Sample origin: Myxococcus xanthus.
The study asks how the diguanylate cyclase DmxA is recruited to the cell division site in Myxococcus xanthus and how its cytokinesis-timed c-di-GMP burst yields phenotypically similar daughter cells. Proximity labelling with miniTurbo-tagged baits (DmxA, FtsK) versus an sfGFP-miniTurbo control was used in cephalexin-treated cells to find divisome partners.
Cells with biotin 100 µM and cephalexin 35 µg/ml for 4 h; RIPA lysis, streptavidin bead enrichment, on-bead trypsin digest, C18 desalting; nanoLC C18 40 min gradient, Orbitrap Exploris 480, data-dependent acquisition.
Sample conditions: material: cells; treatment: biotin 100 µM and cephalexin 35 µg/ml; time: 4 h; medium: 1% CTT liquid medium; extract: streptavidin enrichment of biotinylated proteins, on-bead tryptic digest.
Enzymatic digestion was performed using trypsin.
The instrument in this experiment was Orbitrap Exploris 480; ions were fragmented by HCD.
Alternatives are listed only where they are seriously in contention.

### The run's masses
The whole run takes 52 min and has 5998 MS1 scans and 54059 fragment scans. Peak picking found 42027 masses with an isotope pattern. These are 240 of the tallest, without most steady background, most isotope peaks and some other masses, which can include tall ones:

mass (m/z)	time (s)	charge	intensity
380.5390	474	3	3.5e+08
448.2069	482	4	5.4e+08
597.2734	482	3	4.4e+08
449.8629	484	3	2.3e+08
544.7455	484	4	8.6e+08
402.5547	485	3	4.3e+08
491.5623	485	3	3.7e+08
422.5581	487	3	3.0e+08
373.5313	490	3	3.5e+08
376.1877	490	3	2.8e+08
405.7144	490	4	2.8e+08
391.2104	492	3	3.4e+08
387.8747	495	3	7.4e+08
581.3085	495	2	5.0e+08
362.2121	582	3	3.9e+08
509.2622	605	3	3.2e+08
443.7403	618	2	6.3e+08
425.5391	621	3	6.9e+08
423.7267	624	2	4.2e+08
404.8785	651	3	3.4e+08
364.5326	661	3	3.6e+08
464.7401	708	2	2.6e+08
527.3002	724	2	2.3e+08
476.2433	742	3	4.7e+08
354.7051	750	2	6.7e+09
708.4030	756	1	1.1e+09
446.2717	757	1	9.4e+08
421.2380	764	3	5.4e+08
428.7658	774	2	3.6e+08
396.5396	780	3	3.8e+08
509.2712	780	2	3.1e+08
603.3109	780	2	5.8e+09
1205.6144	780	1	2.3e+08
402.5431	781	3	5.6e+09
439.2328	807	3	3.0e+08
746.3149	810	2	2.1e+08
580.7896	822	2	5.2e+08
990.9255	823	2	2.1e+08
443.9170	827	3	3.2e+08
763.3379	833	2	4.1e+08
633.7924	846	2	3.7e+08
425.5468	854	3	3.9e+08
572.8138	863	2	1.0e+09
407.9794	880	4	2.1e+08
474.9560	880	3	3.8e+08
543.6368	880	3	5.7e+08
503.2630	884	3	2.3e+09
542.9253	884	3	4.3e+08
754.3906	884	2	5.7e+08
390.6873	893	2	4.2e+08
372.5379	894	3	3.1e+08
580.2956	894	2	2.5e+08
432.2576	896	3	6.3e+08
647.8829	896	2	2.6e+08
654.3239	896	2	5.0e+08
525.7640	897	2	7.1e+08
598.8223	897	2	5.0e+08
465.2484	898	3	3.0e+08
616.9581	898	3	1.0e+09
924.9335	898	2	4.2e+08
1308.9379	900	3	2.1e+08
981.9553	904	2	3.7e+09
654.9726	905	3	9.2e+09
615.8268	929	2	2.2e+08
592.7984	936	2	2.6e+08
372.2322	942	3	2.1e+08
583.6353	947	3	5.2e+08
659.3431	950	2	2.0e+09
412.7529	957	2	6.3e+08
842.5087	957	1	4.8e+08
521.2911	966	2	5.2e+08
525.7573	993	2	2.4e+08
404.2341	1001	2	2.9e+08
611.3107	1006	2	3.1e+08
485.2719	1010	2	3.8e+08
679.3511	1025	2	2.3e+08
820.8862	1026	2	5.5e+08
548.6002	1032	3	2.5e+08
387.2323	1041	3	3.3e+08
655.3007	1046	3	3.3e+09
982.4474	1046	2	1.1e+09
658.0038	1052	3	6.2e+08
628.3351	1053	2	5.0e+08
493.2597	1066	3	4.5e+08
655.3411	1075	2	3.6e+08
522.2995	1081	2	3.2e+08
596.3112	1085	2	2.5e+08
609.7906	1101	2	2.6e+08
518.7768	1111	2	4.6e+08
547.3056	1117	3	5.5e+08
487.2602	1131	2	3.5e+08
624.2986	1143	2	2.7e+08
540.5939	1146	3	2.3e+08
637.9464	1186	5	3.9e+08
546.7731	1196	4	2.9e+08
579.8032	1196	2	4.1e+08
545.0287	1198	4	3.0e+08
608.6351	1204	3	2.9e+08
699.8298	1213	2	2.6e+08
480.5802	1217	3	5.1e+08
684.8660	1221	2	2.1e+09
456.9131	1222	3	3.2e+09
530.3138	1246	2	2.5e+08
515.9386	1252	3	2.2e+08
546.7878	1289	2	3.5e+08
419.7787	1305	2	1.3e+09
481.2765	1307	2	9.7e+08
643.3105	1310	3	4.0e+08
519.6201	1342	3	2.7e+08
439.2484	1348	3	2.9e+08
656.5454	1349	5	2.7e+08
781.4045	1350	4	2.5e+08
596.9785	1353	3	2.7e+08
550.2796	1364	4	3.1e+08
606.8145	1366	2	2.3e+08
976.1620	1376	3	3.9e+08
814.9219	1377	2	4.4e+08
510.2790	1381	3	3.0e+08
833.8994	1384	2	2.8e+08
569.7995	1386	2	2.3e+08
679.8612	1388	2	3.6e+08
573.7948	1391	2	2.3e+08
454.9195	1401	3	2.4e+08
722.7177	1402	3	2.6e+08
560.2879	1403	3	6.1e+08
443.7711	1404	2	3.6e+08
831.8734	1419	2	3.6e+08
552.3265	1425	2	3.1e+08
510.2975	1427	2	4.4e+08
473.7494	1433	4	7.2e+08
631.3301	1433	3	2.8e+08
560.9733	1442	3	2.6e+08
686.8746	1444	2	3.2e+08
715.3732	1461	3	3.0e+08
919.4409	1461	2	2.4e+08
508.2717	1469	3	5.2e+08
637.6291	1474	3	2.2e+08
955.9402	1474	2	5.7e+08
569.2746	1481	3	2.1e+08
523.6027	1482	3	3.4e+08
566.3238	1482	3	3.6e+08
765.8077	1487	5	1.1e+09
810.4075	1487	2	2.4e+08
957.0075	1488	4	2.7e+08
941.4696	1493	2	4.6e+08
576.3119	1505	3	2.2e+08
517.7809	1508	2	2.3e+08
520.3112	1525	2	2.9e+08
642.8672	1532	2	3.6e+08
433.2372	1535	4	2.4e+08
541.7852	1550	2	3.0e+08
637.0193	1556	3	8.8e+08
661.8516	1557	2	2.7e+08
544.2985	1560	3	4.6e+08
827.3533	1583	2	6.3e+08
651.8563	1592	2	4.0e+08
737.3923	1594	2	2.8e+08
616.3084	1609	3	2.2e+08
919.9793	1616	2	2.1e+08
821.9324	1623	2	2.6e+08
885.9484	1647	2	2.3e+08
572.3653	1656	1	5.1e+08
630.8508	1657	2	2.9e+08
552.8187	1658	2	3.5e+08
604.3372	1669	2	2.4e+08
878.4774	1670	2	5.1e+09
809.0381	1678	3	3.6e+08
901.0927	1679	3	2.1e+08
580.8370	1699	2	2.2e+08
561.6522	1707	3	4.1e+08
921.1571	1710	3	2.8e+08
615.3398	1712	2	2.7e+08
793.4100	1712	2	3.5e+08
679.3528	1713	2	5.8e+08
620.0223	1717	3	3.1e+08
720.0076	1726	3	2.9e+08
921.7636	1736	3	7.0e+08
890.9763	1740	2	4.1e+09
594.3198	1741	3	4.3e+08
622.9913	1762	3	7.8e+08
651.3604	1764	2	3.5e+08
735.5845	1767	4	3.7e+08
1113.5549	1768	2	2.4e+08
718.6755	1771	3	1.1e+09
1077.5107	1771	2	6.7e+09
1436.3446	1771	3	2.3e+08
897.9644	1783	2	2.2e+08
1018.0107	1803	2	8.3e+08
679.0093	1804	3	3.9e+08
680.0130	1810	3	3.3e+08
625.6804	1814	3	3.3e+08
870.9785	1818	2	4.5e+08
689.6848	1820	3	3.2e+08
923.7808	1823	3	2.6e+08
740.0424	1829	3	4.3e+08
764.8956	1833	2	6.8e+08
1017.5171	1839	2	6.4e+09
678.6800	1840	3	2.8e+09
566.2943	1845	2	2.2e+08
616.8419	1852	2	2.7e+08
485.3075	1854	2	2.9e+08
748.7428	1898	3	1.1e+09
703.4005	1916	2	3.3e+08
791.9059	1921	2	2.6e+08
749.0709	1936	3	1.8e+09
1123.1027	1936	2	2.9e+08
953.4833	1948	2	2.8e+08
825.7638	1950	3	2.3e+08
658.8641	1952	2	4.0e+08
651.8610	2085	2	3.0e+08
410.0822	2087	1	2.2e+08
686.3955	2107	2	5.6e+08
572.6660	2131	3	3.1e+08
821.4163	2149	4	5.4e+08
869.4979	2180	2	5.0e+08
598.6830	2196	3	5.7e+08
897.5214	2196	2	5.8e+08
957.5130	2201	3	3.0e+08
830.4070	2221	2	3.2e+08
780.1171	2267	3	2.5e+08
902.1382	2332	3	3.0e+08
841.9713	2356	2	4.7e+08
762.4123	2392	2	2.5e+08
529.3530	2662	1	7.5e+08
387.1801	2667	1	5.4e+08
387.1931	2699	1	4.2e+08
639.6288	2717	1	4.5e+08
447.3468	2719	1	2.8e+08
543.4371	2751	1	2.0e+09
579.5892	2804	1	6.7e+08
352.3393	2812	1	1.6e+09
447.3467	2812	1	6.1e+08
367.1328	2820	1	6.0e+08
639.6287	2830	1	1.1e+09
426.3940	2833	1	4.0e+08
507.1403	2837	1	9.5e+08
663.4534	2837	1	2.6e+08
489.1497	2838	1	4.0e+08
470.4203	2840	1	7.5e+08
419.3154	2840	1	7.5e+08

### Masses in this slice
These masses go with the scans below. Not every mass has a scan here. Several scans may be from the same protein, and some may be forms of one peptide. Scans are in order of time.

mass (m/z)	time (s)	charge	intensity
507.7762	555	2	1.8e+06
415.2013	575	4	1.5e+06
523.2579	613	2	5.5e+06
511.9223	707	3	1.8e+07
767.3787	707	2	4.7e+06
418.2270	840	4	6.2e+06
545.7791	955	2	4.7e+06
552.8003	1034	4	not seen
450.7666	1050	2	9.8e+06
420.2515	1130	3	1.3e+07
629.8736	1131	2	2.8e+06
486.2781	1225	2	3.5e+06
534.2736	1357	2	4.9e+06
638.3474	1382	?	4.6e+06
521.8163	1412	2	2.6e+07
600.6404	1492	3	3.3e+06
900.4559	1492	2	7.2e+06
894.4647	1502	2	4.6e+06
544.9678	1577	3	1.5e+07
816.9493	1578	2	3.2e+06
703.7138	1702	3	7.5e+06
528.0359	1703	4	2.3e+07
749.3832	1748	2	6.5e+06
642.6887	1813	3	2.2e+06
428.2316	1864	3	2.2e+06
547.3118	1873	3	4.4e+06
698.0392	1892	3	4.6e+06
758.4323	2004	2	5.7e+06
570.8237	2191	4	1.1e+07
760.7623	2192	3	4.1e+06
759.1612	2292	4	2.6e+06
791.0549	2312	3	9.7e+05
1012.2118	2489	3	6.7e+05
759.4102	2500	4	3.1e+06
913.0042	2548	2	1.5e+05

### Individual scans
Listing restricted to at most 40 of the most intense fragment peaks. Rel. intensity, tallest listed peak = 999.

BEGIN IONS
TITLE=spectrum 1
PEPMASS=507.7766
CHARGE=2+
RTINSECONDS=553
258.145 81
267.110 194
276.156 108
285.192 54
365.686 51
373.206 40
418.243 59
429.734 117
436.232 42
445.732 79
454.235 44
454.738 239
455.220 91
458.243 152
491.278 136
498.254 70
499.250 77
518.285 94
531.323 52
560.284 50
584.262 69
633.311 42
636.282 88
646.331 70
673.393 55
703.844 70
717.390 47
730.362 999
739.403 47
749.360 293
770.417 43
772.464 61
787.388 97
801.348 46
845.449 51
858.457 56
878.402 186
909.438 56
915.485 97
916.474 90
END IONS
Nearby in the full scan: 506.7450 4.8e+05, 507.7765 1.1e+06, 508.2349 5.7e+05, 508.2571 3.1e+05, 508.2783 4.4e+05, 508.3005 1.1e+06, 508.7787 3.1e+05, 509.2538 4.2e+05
Labelled peaks: 730.362 -> y6; 458.243 -> y8^2; 429.734 -> y7^2; 276.156 -> y2; 915.485 -> y8; 518.285 -> y4; 258.145 -> y2-H2O; 584.262 -> int(PDIEE); 858.457 -> y7; 285.192 -> b3; 365.686 -> y6^2; 739.403 -> b7; 633.311 -> y5
Possible peptides:
1) VGKPDIEEK (confidence 0.99)
From: Elongation factor P (efp, Q1D0B7)

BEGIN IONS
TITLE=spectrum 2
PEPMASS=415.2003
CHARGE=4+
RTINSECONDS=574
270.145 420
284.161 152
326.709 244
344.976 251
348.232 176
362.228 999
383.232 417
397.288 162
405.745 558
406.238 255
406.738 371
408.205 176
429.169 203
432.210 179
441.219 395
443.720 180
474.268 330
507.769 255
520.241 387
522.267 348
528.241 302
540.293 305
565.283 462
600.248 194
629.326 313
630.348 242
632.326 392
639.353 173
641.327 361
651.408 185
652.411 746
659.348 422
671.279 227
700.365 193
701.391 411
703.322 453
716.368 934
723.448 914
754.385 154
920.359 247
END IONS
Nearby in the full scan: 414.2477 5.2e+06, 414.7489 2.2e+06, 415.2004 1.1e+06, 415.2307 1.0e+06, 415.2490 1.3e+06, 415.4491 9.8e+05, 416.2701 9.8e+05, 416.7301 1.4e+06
Labelled peaks: 441.219 -> y3; 520.241 -> y13^3; 540.293 -> y4; 639.353 -> y5; 754.385 -> y6
Possible peptides:
1) VSREDDTTDVVHER (confidence 0.90)
From: ATPase AAA-type core domain-containing protein (BHS09_36270, A0AAE6G7G6)

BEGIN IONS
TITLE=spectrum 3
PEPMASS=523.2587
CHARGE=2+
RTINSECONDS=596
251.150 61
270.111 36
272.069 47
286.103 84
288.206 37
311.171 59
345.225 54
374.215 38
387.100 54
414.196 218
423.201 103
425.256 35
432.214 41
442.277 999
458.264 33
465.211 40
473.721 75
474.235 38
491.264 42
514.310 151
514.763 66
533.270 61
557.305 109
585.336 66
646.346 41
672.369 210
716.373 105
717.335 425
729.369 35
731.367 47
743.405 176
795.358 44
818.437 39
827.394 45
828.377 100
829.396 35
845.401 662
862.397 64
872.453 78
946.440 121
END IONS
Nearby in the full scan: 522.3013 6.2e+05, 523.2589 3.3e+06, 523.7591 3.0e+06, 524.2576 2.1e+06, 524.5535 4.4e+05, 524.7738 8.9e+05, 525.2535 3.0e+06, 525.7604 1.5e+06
Labelled peaks: 442.277 -> y4; 845.401 -> y7; 717.335 -> y6; 414.196 -> y7-H2O^2; 946.440 -> y8; 557.305 -> y5; 423.201 -> y7^2; 473.721 -> y8^2; 311.171 -> b3-H2O; 345.225 -> y3; 465.211 -> y8-NH3^2; 288.206 -> y2; 270.111 -> int(DPG); 425.256 -> y4-NH3
Possible peptides:
1) VTQC(cam)DPGIR (confidence 0.99)
From: Elongation factor P (efp, Q1D0B7)

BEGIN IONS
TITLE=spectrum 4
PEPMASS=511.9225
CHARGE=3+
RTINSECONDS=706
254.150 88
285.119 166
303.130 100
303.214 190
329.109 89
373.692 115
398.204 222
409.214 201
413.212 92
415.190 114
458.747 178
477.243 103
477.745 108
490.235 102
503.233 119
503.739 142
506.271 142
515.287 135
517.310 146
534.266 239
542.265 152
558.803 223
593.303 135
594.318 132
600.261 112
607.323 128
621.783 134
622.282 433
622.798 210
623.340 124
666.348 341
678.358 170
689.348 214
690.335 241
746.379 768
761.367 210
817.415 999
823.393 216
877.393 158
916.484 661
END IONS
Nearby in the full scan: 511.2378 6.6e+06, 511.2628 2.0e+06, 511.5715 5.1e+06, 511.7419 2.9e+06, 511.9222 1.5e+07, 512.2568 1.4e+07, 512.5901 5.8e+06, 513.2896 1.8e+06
Labelled peaks: 817.415 -> y8; 746.379 -> y7; 916.484 -> y9; 666.348 -> y14^2; 558.803 -> y11^2; 409.214 -> y8^2; 303.214 -> y2; 458.747 -> y9^2; 517.310 -> y4; 515.287 -> y10^2; 594.318 -> y12^2; 373.692 -> y7^2; 600.261 -> b7-H2O; 303.130 -> int(SGAS); 329.109 -> b4-H2O
Possible peptides:
1) SDSGASIVAGGDVDRK (confidence 0.99)
From: L-glutamate gamma-semialdehyde dehydrogenase (pruA, Q1CZZ5)

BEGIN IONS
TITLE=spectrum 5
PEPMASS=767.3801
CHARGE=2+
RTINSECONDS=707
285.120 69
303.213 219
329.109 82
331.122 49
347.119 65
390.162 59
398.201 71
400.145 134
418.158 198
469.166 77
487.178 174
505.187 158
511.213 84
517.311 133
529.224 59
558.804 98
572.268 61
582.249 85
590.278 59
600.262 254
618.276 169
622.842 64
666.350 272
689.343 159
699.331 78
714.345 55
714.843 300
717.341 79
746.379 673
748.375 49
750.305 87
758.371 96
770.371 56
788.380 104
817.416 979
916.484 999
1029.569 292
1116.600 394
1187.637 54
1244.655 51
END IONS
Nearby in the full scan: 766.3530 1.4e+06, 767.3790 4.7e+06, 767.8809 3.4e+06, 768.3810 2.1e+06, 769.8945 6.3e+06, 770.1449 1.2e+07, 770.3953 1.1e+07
Same neutral mass as scan 4, at another charge and at about the same time. The peaks in common include scan 4's y2, y4, y7, y8, y9, y11^2 and y14^2.
Labelled peaks: 916.484 -> y9; 817.416 -> y8; 746.379 -> y7; 1116.600 -> y11; 1029.569 -> y10; 666.350 -> y14^2; 600.262 -> b7-H2O; 303.213 -> y2; 418.158 -> b5; 487.178 -> b6-H2O; 618.276 -> b7; 689.343 -> a8; 505.187 -> b6; 400.145 -> b5-H2O; 517.311 -> y4; 788.380 -> b9; 558.804 -> y11^2; 758.371 -> parent-H2O^2; 329.109 -> b4-H2O; 717.341 -> b8; 699.331 -> b8-H2O; 347.119 -> b4; 390.162 -> a5; 590.278 -> a7; 770.371 -> b9-H2O; 1187.637 -> y12; 1244.655 -> y13; 331.122 -> int(DSGA)
Possible peptides:
1) SDSGASIVAGGDVDRK (confidence 0.99)
From: L-glutamate gamma-semialdehyde dehydrogenase (pruA, Q1CZZ5)

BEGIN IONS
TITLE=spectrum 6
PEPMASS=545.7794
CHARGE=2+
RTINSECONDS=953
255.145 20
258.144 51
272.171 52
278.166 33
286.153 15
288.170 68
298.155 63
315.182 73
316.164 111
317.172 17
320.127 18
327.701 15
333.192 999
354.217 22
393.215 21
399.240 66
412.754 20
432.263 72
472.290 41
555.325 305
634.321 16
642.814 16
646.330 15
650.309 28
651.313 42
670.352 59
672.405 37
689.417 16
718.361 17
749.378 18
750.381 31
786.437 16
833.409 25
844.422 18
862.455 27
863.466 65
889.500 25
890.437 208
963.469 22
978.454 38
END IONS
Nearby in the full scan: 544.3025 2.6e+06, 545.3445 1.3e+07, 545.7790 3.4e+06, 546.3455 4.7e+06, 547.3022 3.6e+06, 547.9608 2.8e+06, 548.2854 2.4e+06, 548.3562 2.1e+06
Labelled peaks: 555.325 -> y5; 890.437 -> y8; 670.352 -> y6; 272.171 -> y2; 258.144 -> b3; 278.166 -> y5^2; 833.409 -> y7; 354.217 -> y3-NH3; 255.145 -> y2-NH3
Possible peptides:
1) SLGYDPSVPR (confidence 0.99)
From: Type I restriction enzyme R protein N-terminal domain-containing protein (MXAN_6798, Q1CXF8)

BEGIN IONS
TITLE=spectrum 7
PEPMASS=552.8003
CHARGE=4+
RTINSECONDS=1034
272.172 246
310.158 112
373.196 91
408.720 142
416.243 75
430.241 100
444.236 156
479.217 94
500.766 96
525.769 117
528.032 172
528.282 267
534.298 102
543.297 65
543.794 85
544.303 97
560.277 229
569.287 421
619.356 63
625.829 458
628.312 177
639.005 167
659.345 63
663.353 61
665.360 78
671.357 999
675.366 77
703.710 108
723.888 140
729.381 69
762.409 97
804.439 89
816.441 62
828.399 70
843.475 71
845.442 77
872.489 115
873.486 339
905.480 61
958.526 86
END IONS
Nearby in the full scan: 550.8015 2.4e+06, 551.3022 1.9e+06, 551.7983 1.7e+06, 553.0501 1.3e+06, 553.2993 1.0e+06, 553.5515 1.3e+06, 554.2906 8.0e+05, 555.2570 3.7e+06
Labelled peaks: 671.357 -> y18^3; 625.829 -> y11^2; 569.287 -> y10^2; 528.282 -> y19^4 M+1; 560.277 -> y10-H2O^2; 528.032 -> y19^4; 639.005 -> y17^3; 444.236 -> y8^2; 408.720 -> y7^2; 723.888 -> y13^2; 525.769 -> y9^2; 703.710 -> y19^3; 430.241 -> b8^2; 762.409 -> b7; 373.196 -> b7-NH3^2; 958.526 -> b9; 665.360 -> int(PKNEPV); 845.442 -> y15^2; 675.366 -> y12^2; 543.297 -> y4-H2O; 816.441 -> y7
Possible peptides:
1) VPPPKNEPVLSYAPGTTERR (confidence 0.99)
From: L-glutamate gamma-semialdehyde dehydrogenase (pruA, Q1CZZ5)

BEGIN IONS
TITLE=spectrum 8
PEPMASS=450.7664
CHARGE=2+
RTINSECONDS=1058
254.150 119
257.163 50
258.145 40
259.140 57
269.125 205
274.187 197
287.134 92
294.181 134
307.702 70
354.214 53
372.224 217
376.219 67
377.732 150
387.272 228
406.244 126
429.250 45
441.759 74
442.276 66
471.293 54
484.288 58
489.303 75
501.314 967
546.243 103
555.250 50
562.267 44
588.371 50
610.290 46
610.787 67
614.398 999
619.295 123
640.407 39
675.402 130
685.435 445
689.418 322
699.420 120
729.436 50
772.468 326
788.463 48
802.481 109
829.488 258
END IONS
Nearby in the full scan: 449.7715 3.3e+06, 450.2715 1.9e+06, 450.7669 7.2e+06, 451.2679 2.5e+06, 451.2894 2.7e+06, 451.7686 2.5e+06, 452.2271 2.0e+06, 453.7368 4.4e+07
Labelled peaks: 614.398 -> y5; 501.314 -> y4; 685.435 -> y6; 772.468 -> y7; 829.488 -> y8; 387.272 -> y3; 269.125 -> b4-H2O; 274.187 -> y2; 377.732 -> y7-H2O^2; 406.244 -> y8-H2O^2; 287.134 -> b4; 441.759 -> parent-H2O^2; 307.702 -> y5^2; 484.288 -> y4-NH3; 259.140 -> a4; 257.163 -> y2-NH3
Possible peptides:
1) AGSALNLVR (confidence 0.99)
From: L-glutamate gamma-semialdehyde dehydrogenase (pruA, Q1CZZ5)
Probable second peptide in the scan: VLTVLTQK (2+), giving 376.219 -> y3; 489.303 -> y4; 588.371 -> y5; 689.418 -> y6

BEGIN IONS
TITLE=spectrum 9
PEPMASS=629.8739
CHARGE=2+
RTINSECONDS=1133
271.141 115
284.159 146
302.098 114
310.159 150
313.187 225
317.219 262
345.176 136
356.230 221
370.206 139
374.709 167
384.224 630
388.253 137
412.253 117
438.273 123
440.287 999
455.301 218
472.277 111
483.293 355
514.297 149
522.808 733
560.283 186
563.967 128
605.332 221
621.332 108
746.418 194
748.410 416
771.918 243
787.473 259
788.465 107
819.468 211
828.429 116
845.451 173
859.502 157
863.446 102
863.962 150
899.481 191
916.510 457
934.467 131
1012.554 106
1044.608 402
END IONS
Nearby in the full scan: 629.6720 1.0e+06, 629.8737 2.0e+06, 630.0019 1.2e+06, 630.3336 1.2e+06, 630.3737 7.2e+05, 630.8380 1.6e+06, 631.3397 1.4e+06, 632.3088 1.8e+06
Labelled peaks: 440.287 -> y4; 522.808 -> y9^2; 916.510 -> b8; 1044.608 -> y9; 787.473 -> y7; 819.468 -> b7; 899.481 -> b8-NH3; 514.297 -> y9-NH3^2; 472.277 -> b4
Possible peptides:
1) TIKETFVPPVK (confidence 0.90)
From: L-glutamate gamma-semialdehyde dehydrogenase (pruA, Q1CZZ5)

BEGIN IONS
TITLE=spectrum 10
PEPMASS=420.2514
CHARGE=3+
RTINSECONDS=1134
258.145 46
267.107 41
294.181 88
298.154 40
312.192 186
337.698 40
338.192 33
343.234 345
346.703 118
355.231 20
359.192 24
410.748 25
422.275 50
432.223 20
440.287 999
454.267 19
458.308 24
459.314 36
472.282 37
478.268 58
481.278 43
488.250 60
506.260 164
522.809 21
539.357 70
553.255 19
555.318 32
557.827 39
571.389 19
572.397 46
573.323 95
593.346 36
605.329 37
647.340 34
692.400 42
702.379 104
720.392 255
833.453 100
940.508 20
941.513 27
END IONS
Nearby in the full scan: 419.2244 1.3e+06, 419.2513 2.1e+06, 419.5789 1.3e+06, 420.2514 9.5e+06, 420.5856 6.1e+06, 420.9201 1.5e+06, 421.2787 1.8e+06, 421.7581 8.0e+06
Labelled peaks: 440.287 -> y4; 343.234 -> b3; 720.392 -> b6; 506.260 -> int(KETF); 702.379 -> b6-H2O; 573.323 -> b5; 294.181 -> int(VPP); 539.357 -> y5; 422.275 -> y4-H2O; 258.145 -> int(KE); 692.400 -> a6; 555.318 -> b5-H2O; 359.192 -> int(KET); 522.809 -> y9^2; 454.267 -> b4-H2O
Possible peptides:
1) TIKETFVPPVK (confidence 0.99)
From: L-glutamate gamma-semialdehyde dehydrogenase (pruA, Q1CZZ5)

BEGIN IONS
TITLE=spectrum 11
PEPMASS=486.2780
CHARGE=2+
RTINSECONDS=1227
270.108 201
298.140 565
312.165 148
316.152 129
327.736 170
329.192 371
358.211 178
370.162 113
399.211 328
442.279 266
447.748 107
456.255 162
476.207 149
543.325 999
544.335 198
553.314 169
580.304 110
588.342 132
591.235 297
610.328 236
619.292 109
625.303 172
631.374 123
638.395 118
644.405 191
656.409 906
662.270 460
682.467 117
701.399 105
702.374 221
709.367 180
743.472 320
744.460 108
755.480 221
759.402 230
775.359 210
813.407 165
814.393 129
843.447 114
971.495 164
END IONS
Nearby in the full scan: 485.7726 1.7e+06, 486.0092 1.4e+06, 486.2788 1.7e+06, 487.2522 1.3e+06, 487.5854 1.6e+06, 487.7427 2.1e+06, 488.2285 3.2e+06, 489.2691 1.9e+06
Labelled peaks: 543.325 -> y5; 656.409 -> y6; 298.140 -> b3-H2O; 329.192 -> y3; 442.279 -> y4; 755.480 -> y7; 312.165 -> y3-NH3; 316.152 -> b3; 638.395 -> y6-H2O
Possible peptides:
1) DTVLTLPGR (confidence 0.99)
From: Short-chain dehydrogenase (BHS09_09410, A0AAE6KRE3)

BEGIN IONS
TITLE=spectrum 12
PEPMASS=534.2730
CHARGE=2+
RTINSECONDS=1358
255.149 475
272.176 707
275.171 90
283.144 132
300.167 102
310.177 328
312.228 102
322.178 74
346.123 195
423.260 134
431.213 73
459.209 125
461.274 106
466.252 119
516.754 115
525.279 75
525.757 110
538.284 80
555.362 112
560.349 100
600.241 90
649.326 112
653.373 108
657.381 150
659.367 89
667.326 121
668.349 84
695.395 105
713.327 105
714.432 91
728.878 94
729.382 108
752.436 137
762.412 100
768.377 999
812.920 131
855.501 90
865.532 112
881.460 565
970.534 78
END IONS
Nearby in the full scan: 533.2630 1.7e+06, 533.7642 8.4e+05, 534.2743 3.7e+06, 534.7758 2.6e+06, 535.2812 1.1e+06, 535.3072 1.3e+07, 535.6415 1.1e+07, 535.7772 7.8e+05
Labelled peaks: 768.377 -> y6; 272.176 -> a2; 881.460 -> y7; 310.177 -> y2; 346.123 -> int(TED); 423.260 -> y3; 459.209 -> int(LTED); 667.326 -> y5; 649.326 -> y5-H2O; 525.757 -> parent-NH3^2; 300.167 -> b2; 538.284 -> y4
Possible peptides:
1) WLTEDIYK (confidence 0.99)
From: Type I restriction enzyme R protein N-terminal domain-containing protein (MXAN_6798, Q1CXF8)

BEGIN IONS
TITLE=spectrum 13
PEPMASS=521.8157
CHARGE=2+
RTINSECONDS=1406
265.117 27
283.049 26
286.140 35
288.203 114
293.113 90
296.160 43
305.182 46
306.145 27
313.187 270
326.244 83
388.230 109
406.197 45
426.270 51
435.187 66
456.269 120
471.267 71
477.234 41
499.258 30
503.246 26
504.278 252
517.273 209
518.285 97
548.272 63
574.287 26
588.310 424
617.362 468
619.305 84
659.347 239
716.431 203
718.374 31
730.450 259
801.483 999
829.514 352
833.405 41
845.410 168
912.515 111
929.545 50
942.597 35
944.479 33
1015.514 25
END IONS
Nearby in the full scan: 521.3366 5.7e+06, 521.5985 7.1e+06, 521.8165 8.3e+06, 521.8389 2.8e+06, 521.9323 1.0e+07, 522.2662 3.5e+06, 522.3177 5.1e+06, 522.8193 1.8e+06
Labelled peaks: 801.483 -> y7; 617.362 -> y5; 313.187 -> b3; 730.450 -> y6; 504.278 -> y4; 456.269 -> y8-H2O^2; 288.203 -> y2; 912.515 -> y8-NH3; 426.270 -> b4; 929.545 -> y8; 296.160 -> b3-NH3
Possible peptides:
1) LQALISEIR (confidence 0.99)
From: L-glutamate gamma-semialdehyde dehydrogenase (pruA, Q1CZZ5)
Probable second peptide in the scan: AAYELAVDAAAENVR (3+), giving 306.145 -> b3; 388.230 -> y3; 435.187 -> b4; 517.273 -> y4; 548.272 -> b5; 588.310 -> y5; 619.305 -> b6; 659.347 -> y6; 718.374 -> b7; 833.405 -> b8; 845.410 -> y8; 944.479 -> y9; 1015.514 -> y10

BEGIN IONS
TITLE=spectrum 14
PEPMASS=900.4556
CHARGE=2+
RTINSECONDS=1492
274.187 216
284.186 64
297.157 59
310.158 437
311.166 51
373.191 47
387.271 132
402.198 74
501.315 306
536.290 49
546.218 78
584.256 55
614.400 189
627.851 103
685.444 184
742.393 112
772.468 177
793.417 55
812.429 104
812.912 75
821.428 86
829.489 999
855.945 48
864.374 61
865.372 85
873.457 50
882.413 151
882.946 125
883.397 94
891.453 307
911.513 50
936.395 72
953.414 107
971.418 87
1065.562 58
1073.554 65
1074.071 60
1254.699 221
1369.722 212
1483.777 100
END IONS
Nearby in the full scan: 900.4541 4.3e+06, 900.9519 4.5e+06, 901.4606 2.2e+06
Relative to scan 8, the neutral mass is about 899.38 Da heavier. Shared peaks include that scan's y2, y3, y4, y5, y6, y7 and y8.
Labelled peaks: 829.489 -> y8; 891.453 -> parent-H2O^2; 501.315 -> y4; 1254.699 -> y10; 274.187 -> y2; 1369.722 -> y11; 614.400 -> y5; 685.444 -> y6; 772.468 -> y7; 387.271 -> y3; 742.393 -> y12^2; 953.414 -> b8-H2O; 812.429 -> y14-H2O^2; 627.851 -> y10^2; 1483.777 -> y12; 971.418 -> b8; 821.428 -> y14^2; 546.218 -> b6; 812.912 -> y14-NH3^2; 855.945 -> y15-H2O^2
Possible peptides:
1) ASGTNDK(bio)AGSALNLVR (confidence 0.80)
From: L-glutamate gamma-semialdehyde dehydrogenase (pruA, Q1CZZ5), if the peptide is right

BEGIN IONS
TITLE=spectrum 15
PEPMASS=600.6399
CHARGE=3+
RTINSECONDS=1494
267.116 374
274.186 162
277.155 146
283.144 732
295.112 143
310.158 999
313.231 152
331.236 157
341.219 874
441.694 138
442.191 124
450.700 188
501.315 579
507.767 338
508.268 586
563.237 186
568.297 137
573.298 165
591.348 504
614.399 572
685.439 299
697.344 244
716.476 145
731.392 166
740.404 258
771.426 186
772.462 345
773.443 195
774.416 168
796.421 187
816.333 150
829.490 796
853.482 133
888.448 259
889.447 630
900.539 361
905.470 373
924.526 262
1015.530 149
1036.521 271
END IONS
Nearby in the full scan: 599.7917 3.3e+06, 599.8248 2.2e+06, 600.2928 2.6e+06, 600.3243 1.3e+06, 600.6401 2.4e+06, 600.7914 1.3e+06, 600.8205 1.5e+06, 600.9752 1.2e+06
Labelled peaks: 341.219 -> int(LNL); 829.490 -> y8; 501.315 -> y4; 614.399 -> y5; 900.539 -> y9; 772.462 -> y7; 685.439 -> y6; 450.700 -> b7^2; 274.186 -> y2; 441.694 -> b7-H2O^2; 442.191 -> b7-NH3^2
Possible peptides:
1) ASGTNDK(bio)AGSALNLVR (confidence 0.40)
From: L-glutamate gamma-semialdehyde dehydrogenase (pruA, Q1CZZ5), if the peptide is right

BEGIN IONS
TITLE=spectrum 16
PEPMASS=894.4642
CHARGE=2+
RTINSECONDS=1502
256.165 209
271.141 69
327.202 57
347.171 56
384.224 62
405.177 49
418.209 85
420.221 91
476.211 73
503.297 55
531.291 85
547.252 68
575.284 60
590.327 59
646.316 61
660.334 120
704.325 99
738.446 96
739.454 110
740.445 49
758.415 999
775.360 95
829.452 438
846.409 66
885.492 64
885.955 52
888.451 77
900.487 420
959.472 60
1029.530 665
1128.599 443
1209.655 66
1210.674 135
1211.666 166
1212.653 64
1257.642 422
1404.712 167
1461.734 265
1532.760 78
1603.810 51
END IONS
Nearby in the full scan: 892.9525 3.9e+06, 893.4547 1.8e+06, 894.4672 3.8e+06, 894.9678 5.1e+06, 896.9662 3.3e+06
Labelled peaks: 758.415 -> y8; 1029.530 -> y11; 1128.599 -> y12; 829.452 -> y9; 1257.642 -> y13; 900.487 -> y10; 1461.734 -> y15; 256.165 -> b3; 1404.712 -> y14; 660.334 -> b7; 420.221 -> y4; 531.291 -> b6; 1532.760 -> y16; 888.451 -> b9; 384.224 -> b5; 590.327 -> y6; 327.202 -> b4; 347.171 -> int(AAGF); 503.297 -> a6; 885.955 -> parent-NH3^2; 1603.810 -> y17; 405.177 -> int(AGFE)
Possible peptides:
1) AIAAGFEVEAAPAGLGTSR (confidence 0.99)
From: Type I restriction enzyme R protein N-terminal domain-containing protein (MXAN_6798, Q1CXF8)

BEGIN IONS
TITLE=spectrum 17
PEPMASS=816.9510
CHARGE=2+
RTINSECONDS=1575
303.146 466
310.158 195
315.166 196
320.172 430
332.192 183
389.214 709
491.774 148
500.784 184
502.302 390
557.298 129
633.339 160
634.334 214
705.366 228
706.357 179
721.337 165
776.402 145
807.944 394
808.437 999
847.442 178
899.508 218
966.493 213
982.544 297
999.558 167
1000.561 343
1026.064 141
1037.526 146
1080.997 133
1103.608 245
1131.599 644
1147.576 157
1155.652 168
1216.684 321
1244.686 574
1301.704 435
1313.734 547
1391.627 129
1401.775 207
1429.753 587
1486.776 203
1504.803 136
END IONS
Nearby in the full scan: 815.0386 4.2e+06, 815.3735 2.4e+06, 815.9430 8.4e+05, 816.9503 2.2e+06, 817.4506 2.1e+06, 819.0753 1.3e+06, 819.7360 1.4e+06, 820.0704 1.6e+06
Labelled peaks: 808.437 -> parent-NH3^2; 389.214 -> y4; 1131.599 -> b10; 1429.753 -> b13; 1244.686 -> b11; 1313.734 -> y13; 303.146 -> b2-NH3; 1301.704 -> b12; 320.172 -> b2; 807.944 -> parent-H2O^2; 502.302 -> y5; 1000.561 -> b9; 1216.684 -> y12; 982.544 -> b9-H2O; 1103.608 -> y11; 899.508 -> b8; 1401.775 -> a13; 1486.776 -> b14; 315.166 -> y3-NH3; 500.784 -> b9^2; 332.192 -> y3; 633.339 -> y6; 491.774 -> b9-H2O^2; 557.298 -> b10-H2O^2
Possible peptides:
1) YRPILNAATMLGQGK (confidence 0.99)
From: L-glutamate gamma-semialdehyde dehydrogenase (pruA, Q1CZZ5)

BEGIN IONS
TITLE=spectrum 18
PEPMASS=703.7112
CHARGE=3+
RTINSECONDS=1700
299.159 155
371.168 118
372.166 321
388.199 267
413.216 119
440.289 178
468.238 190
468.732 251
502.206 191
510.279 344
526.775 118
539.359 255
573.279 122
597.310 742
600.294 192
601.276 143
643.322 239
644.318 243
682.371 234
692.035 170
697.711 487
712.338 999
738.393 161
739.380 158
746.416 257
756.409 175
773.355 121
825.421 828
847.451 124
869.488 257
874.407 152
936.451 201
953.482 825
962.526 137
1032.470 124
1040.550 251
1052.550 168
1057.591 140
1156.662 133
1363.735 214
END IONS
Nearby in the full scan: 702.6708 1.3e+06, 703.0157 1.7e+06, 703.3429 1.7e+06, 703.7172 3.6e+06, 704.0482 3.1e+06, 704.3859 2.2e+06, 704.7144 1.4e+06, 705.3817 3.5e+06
Labelled peaks: 712.338 -> y6; 825.421 -> y7; 953.482 -> y8; 597.310 -> y5; 697.711 -> parent-H2O^3; 510.279 -> y4; 372.166 -> b3; 746.416 -> y13^2; 869.488 -> y15^2; 468.732 -> y8-NH3^2; 1040.550 -> b9-NH3; 682.371 -> y12^2; 1363.735 -> y12; 936.451 -> y8-NH3; 600.294 -> b5-H2O; 502.206 -> b4-NH3; 468.238 -> y8-H2O^2; 440.289 -> int(KPTL); 1052.550 -> y9; 299.159 -> y5^2; 601.276 -> b5-NH3; 1057.591 -> b9; 962.526 -> y16^2; 1156.662 -> b10; 413.216 -> y7^2; 526.775 -> y9^2
Possible peptides:
1) QGWFVKPTLVQLDSPTHR (confidence 0.99)
From: L-glutamate gamma-semialdehyde dehydrogenase (pruA, Q1CZZ5)

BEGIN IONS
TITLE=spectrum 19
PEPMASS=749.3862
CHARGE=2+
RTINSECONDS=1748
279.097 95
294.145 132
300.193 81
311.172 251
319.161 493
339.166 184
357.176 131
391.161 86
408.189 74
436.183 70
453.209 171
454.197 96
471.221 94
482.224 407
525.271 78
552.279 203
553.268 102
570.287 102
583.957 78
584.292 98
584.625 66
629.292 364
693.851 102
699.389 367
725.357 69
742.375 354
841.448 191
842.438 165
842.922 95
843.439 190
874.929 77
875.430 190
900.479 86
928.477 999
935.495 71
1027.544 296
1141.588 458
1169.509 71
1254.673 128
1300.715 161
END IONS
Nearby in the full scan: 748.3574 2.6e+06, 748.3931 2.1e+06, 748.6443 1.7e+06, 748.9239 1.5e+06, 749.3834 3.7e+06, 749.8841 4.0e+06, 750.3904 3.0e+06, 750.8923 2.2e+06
Labelled peaks: 928.477 -> y8; 319.161 -> y3; 1141.588 -> y10; 482.224 -> y4; 629.292 -> y5; 742.375 -> y6; 1027.544 -> y9; 552.279 -> b5-H2O; 841.448 -> y7; 339.166 -> b3-H2O; 453.209 -> b4-H2O; 357.176 -> b3; 1254.673 -> y11; 570.287 -> b5; 454.197 -> b4-NH3; 279.097 -> int(YN(deam)); 471.221 -> b4; 300.193 -> int(SVL); 725.357 -> y6-NH3
Possible peptides:
1) ENINVSVLFYN(deam)GK (confidence 0.95)
From: Elongation factor P (efp, Q1D0B7)

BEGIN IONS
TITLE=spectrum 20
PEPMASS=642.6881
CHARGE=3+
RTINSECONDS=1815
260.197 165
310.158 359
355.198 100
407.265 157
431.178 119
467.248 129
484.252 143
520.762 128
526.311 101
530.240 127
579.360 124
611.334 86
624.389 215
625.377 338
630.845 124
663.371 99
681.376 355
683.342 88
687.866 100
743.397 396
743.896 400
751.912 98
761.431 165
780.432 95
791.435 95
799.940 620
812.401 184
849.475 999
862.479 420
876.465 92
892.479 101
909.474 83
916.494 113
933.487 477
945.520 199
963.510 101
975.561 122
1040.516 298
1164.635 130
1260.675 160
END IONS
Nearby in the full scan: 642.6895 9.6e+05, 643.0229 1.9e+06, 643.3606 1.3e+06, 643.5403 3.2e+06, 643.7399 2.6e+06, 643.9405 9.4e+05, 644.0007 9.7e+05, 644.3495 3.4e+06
Labelled peaks: 849.475 -> y13^2; 799.940 -> y12^2; 933.487 -> y6; 862.479 -> b8-H2O; 743.896 -> y11^2 M+1; 743.397 -> y11^2; 260.197 -> y2; 761.431 -> y4; 407.265 -> y3; 467.248 -> y6^2; 579.360 -> b5-H2O; 975.561 -> b9-H2O; 876.465 -> y5
Possible peptides:
1) EVVIRPEGLGDK(bio)FLK (confidence 0.90)
From: DUF3137 domain-containing protein (MXAN_0957, Q1DDQ5)

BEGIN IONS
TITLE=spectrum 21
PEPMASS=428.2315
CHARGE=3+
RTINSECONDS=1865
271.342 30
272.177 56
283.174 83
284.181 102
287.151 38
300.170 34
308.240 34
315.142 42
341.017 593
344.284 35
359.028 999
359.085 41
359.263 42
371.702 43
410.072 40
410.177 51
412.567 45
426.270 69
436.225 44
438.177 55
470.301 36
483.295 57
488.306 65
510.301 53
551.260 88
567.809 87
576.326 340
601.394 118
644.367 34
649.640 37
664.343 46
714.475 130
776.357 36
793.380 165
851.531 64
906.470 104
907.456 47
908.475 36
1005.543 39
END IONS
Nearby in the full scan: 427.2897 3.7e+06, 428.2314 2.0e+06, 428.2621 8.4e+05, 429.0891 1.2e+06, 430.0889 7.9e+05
Labelled peaks: 576.326 -> y10^2; 714.475 -> y6; 601.394 -> y5; 567.809 -> y10-NH3^2; 426.270 -> y7^2; 488.306 -> y4; 851.531 -> y7; 483.295 -> y8^2; 510.301 -> y9-NH3^2; 359.263 -> y3; 470.301 -> y4-H2O
Possible peptides:
1) MDANHLLELVK (confidence 0.99)
From: Type I restriction enzyme R protein N-terminal domain-containing protein (MXAN_6798, Q1CXF8)

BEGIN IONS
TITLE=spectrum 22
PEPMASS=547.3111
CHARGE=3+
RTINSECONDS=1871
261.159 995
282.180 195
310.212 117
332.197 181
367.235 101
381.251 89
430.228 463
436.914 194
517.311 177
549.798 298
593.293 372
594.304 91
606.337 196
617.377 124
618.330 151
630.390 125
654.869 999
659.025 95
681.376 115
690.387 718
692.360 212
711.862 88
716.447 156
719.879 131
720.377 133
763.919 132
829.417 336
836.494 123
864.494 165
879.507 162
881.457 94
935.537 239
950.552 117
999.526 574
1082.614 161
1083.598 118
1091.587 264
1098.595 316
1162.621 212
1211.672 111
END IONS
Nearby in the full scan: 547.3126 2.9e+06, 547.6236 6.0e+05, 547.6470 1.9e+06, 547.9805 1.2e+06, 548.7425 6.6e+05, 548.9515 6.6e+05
Labelled peaks: 654.869 -> y12^2; 261.159 -> b2; 690.387 -> y13^2; 999.526 -> y9; 430.228 -> y4; 593.293 -> y5; 829.417 -> y7; 1098.595 -> y10; 549.798 -> y10^2; 692.360 -> y6; 606.337 -> y11^2; 282.180 -> int(APL); 436.914 -> y12^3; 332.197 -> b3; 763.919 -> y14^2; 617.377 -> int(PLVGLH); 310.212 -> int(PLV); 681.376 -> y13-H2O^2; 1211.672 -> y11; 367.235 -> int(PLVG); 381.251 -> int(APLV)
Possible peptides:
1) IFAPLVGLHVYPDAK (confidence 0.99)
From: L-glutamate gamma-semialdehyde dehydrogenase (pruA, Q1CZZ5)

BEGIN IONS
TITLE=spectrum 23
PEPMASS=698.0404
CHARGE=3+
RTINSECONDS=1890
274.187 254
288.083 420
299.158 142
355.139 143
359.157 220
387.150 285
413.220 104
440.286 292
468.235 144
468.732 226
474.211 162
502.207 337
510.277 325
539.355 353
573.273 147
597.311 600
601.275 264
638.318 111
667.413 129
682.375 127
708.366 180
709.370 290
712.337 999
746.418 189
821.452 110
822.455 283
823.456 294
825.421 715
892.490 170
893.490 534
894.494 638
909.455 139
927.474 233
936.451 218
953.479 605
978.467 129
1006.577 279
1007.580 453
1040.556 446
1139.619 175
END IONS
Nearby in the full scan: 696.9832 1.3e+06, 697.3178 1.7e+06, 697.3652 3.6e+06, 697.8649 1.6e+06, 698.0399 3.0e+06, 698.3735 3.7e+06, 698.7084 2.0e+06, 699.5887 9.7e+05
Against scan 18, the neutral mass is about 17.01 Da lighter. Shared peaks include scan 18's y4, y5, y5^2, y6, y7, y8, y12^2 and y13^2. Shifted by that mass: scan 18's b9 to 1040.556.
Labelled peaks: 712.337 -> y6; 825.421 -> y7; 953.479 -> y8; 597.311 -> y5; 1040.556 -> b9; 502.207 -> b4; 510.277 -> y4; 440.286 -> int(KPTL); 601.275 -> b5; 927.474 -> b8; 468.732 -> y8-NH3^2; 936.451 -> y8-NH3; 746.418 -> y13^2; 1139.619 -> b10; 474.211 -> a4; 468.235 -> y8-H2O^2; 355.139 -> b3; 299.158 -> y5^2; 909.455 -> b8-H2O; 682.375 -> y12^2
Possible peptides:
1) (pyro)-QGWFVKPTLVQLDSPTHR (confidence 0.99)
From: L-glutamate gamma-semialdehyde dehydrogenase (pruA, Q1CZZ5)

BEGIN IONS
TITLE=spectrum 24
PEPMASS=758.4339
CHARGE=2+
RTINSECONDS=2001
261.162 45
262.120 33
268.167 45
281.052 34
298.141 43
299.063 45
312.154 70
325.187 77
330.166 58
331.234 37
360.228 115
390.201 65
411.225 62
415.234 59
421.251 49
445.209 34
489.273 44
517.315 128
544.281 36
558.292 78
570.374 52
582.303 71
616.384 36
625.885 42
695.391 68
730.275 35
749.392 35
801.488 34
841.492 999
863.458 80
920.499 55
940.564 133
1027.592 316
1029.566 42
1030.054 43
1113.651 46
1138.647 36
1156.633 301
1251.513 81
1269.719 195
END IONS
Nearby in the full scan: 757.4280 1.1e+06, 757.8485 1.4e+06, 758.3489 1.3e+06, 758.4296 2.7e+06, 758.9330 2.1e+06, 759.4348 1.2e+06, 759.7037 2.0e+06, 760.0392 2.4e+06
Labelled peaks: 841.492 -> y7; 1027.592 -> y9; 1156.633 -> y10; 1269.719 -> y11; 940.564 -> y8; 517.315 -> y4; 360.228 -> b3; 558.292 -> b5-H2O; 325.187 -> int(VPQ); 582.303 -> int(PQVWA); 312.154 -> int(IES-H2O); 695.391 -> int(PQVWAL); 390.201 -> int(FIE); 330.166 -> int(IES); 421.251 -> y7^2; 261.162 -> int(FI); 489.273 -> b4; 331.234 -> y3; 616.384 -> y5
Possible peptides:
1) VFIESVPQVWALK (confidence 0.99)
From: Type I restriction enzyme R protein N-terminal domain-containing protein (MXAN_6798, Q1CXF8)

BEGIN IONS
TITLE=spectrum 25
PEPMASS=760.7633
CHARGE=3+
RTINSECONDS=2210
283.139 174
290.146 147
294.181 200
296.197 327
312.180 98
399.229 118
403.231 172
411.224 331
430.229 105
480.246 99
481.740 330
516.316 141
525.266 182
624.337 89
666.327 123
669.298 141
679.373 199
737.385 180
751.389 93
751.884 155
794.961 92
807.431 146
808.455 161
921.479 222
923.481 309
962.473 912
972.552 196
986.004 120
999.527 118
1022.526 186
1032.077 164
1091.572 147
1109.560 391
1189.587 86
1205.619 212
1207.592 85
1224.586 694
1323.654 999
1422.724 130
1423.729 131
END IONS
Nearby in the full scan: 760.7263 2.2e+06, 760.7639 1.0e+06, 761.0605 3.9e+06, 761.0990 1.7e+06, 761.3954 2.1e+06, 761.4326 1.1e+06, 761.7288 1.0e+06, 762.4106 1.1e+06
Compared with scan 22, this peptide measures about 640.36 Da heavier. Shared peaks include that scan's y4 and y9. Shifted by that mass: that scan's b3 to 972.552 (b8 here).
Labelled peaks: 972.552 -> b8; 1032.077 -> b18^2; 999.527 -> y9; 430.229 -> y4; 312.180 -> b5-H2O^2; 794.961 -> b14^2; 624.337 -> b5-NH3
Possible peptides:
1) ILREEIFAPLVGLHVYPDAK (confidence 0.90)
From: L-glutamate gamma-semialdehyde dehydrogenase (pruA, Q1CZZ5)

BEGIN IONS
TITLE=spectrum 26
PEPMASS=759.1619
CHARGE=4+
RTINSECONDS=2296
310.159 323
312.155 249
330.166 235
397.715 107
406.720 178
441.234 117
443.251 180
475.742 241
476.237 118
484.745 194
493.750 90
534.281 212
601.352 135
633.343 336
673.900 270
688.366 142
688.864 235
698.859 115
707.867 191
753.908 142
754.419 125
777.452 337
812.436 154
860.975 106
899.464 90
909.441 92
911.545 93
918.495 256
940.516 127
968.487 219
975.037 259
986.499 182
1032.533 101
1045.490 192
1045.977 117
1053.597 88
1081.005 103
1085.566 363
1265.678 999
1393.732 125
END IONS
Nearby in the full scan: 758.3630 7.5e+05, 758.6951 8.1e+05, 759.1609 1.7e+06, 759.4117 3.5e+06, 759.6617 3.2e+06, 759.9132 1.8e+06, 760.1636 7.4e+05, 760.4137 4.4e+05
Labelled peaks: no ion series assigned
Possible peptides: unidentified

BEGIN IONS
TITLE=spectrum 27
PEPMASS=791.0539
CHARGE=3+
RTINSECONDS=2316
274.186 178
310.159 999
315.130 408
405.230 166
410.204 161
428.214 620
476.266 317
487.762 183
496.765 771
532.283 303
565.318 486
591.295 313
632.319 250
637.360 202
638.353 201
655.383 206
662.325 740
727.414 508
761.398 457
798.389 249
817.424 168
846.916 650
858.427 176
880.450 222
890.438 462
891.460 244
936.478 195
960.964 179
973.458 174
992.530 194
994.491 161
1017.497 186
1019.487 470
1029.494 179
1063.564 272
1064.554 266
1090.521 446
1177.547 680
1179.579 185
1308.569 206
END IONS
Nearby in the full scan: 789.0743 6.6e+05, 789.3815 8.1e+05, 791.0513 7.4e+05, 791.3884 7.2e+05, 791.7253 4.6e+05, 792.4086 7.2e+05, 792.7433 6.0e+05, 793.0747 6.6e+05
Labelled peaks: 496.765 -> b7^2; 662.325 -> y6; 1177.547 -> y11; 846.916 -> b14-NH3^2; 428.214 -> b4; 565.318 -> int(PLK(bio)); 1019.487 -> y9; 890.438 -> y8; 761.398 -> y7; 1090.521 -> y10; 315.130 -> b3; 476.266 -> y4; 591.295 -> y5; 532.283 -> b8^2; 1063.564 -> b8; 1064.554 -> y18^2; 632.319 -> b10-H2O^2; 1308.569 -> y12; 638.353 -> b6; 992.530 -> b7; 487.762 -> b7-H2O^2; 274.186 -> y2; 405.230 -> y3; 410.204 -> b4-H2O
Possible peptides:
1) QDAIPLK(bio)AMSAEEVADAMVR (confidence 0.90)
From: Short-chain dehydrogenase (BHS09_09410, A0AAE6KRE3)

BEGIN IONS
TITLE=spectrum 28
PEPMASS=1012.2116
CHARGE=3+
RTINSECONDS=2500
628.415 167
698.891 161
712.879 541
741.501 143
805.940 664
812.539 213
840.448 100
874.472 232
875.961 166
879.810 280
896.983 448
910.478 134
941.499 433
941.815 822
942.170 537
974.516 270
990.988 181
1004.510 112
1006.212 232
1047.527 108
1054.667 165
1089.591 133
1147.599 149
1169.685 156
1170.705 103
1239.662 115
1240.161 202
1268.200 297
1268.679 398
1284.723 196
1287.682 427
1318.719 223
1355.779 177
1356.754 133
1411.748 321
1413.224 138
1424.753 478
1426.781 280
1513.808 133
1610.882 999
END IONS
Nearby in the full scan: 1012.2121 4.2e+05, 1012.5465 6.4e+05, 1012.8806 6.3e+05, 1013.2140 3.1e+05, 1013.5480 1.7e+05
Labelled peaks: 1610.882 -> y16; 805.940 -> y16^2; 712.879 -> b14^2; 1424.753 -> b14; 941.499 -> y28^3; 1287.682 -> b13; 1411.748 -> y28^2; 1268.200 -> y25^2; 1426.781 -> y14; 974.516 -> y29^3; 874.472 -> y17^2; 1006.212 -> parent-H2O^3; 1318.719 -> y26^2; 812.539 -> y8; 1240.161 -> y24^2 M+1; 1284.723 -> y12; 990.988 -> b20^2; 1355.779 -> y13; 628.415 -> y6; 875.961 -> b18^2; 1054.667 -> y10; 1169.685 -> y11; 741.501 -> y7; 1089.591 -> y21^2; 1513.808 -> y15; 1239.662 -> y24^2; 1004.510 -> b10; 1047.527 -> b21^2; 840.448 -> b17^2
Possible peptides:
1) IVGETGGKDFIVAHPSAADDLEALAVAIVR (confidence 0.99)
From: L-glutamate gamma-semialdehyde dehydrogenase (pruA, Q1CZZ5)

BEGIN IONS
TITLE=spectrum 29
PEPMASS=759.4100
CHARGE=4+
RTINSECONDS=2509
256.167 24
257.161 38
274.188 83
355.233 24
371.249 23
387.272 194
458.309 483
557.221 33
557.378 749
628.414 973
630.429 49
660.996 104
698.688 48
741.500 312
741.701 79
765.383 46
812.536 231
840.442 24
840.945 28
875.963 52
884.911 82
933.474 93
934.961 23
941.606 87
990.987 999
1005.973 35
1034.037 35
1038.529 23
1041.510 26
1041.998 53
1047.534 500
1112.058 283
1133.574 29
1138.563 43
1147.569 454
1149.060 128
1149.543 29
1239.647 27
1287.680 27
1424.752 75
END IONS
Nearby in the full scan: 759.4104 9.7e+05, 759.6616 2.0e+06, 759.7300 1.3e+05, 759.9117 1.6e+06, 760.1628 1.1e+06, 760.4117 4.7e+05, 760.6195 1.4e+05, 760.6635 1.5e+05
Same neutral mass as scan 28, in a different charge state and at about the same time. The peaks in common include scan 28's b14, b17^2, b18^2, b20^2, b21^2, y6, y7 and y8.
Labelled peaks: 990.987 -> b20^2; 628.414 -> y6; 557.378 -> y5; 1047.534 -> b21^2; 458.309 -> y4; 1147.569 -> b23^2; 741.500 -> y7; 1112.058 -> b22^2; 812.536 -> y8; 387.272 -> y3; 660.996 -> b20^3; 933.474 -> b19^2; 274.188 -> y2; 741.701 -> b22^3; 1424.752 -> b14; 875.963 -> b18^2; 698.688 -> b21^3; 765.383 -> b23^3; 1138.563 -> b23-H2O^2; 257.161 -> y2-NH3; 557.221 -> int(PSAADD); 840.945 -> b17^2 M+1; 355.233 -> int(ALAV); 840.442 -> b17^2; 256.167 -> int(ALA); 371.249 -> y7^2; 1038.529 -> b21-H2O^2
Possible peptides:
1) IVGETGGKDFIVAHPSAADDLEALAVAIVR (confidence 0.90)
From: L-glutamate gamma-semialdehyde dehydrogenase (pruA, Q1CZZ5)

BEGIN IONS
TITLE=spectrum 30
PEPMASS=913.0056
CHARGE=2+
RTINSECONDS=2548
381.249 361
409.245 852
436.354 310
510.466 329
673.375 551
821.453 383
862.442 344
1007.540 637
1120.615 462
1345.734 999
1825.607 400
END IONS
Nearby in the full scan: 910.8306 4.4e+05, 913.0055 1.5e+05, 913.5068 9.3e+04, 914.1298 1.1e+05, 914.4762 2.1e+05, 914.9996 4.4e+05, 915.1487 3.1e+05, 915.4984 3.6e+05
Labelled peaks: 1345.734 -> y12; 409.245 -> b4; 1007.540 -> y9; 673.375 -> y12^2; 1120.615 -> y10; 821.453 -> y8; 381.249 -> a4
Possible peptides:
1) (pyro)-QALIAPQLWAGIQAAYK (confidence 0.65)
2) (pyro)-QAIIAPQLWAGIQAAYK (confidence 0.25)
The I/L forms fit the peaks equally well.
From: Outer membrane efflux protein domain protein (MXAN_6487, Q1CYB4)

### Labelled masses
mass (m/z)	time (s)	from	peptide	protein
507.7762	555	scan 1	VGKPDIEEK	efp
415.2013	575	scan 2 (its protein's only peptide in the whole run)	VSREDDTTDVVHER	ATPase AAA-type core domain-containing protein (A0AAE6G7G6) (rests on one peptide)
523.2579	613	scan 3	VTQC(cam)DPGIR	efp
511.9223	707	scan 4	SDSGASIVAGGDVDRK	pruA
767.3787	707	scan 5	SDSGASIVAGGDVDRK	pruA
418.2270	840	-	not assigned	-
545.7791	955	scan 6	SLGYDPSVPR	Type I restriction enzyme R protein N-terminal domain-containing protein (Q1CXF8)
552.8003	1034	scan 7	VPPPKNEPVLSYAPGTTERR	pruA
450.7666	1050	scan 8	AGSALNLVR	pruA
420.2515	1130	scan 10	TIKETFVPPVK	pruA
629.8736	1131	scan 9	TIKETFVPPVK	pruA
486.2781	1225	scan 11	DTVLTLPGR	Short-chain dehydrogenase (A0AAE6KRE3)
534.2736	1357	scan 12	WLTEDIYK	Type I restriction enzyme R protein N-terminal domain-containing protein (Q1CXF8)
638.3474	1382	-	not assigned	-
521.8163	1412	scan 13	LQALISEIR	pruA
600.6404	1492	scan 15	ASGTNDK(bio)AGSALNLVR (only a guess)	pruA, if the peptide is right
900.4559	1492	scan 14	ASGTNDK(bio)AGSALNLVR (uncertain)	pruA, if the peptide is right
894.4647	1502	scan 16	AIAAGFEVEAAPAGLGTSR	Type I restriction enzyme R protein N-terminal domain-containing protein (Q1CXF8)
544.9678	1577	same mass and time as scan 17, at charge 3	YRPILNAATMLGQGK	pruA
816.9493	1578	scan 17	YRPILNAATMLGQGK	pruA
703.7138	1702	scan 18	QGWFVKPTLVQLDSPTHR	pruA
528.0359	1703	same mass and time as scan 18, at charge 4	QGWFVKPTLVQLDSPTHR	pruA
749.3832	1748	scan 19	ENINVSVLFYN(deam)GK	efp
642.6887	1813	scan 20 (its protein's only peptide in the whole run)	EVVIRPEGLGDK(bio)FLK	DUF3137 domain-containing protein (Q1DDQ5) (rests on one peptide)
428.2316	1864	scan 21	MDANHLLELVK	Type I restriction enzyme R protein N-terminal domain-containing protein (Q1CXF8)
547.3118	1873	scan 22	IFAPLVGLHVYPDAK	pruA
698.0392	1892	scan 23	(pyro)-QGWFVKPTLVQLDSPTHR	pruA
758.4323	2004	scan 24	VFIESVPQVWALK	Type I restriction enzyme R protein N-terminal domain-containing protein (Q1CXF8)
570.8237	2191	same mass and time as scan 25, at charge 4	ILREEIFAPLVGLHVYPDAK	pruA
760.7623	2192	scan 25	ILREEIFAPLVGLHVYPDAK	pruA
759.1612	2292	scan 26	not assigned	-
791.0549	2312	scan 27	QDAIPLK(bio)AMSAEEVADAMVR	Short-chain dehydrogenase (A0AAE6KRE3)
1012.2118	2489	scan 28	IVGETGGKDFIVAHPSAADDLEALAVAIVR	pruA
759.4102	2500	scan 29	IVGETGGKDFIVAHPSAADDLEALAVAIVR	pruA
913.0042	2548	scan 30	(pyro)-QALIAPQLWAGIQAAYK (I or L uncertain)	Outer membrane efflux protein domain protein (Q1CYB4)

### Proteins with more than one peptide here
- Scans 1, 3 and 19: 3 peptides of Elongation factor P (efp, Q1D0B7). These scans cover residues 63-71, 110-122 and 136-144 of its 192 residues.
- Scans 4, 5, 7, 8, 9, 10, 13, 17, 18, 22, 23, 25, 28 and 29: 10 peptides of L-glutamate gamma-semialdehyde dehydrogenase (pruA, Q1CZZ5). These scans cover residues 8-27, 118-132, 290-319, 349-357, 389-442, 512-520 and 526-536 of its 551 residues. Scans 14 and 15 may belong here too.
- Scans 6, 12, 16, 21 and 24: 5 peptides of Type I restriction enzyme R protein N-terminal domain-containing protein (MXAN_6798, Q1CXF8). These scans cover residues 1-11, 37-46, 203-210 and 362-393 of its 430 residues.
- Scans 11 and 27: 2 peptides of Short-chain dehydrogenase (BHS09_09410, A0AAE6KRE3). These scans cover residues 211-230 and 238-246 of its 275 residues.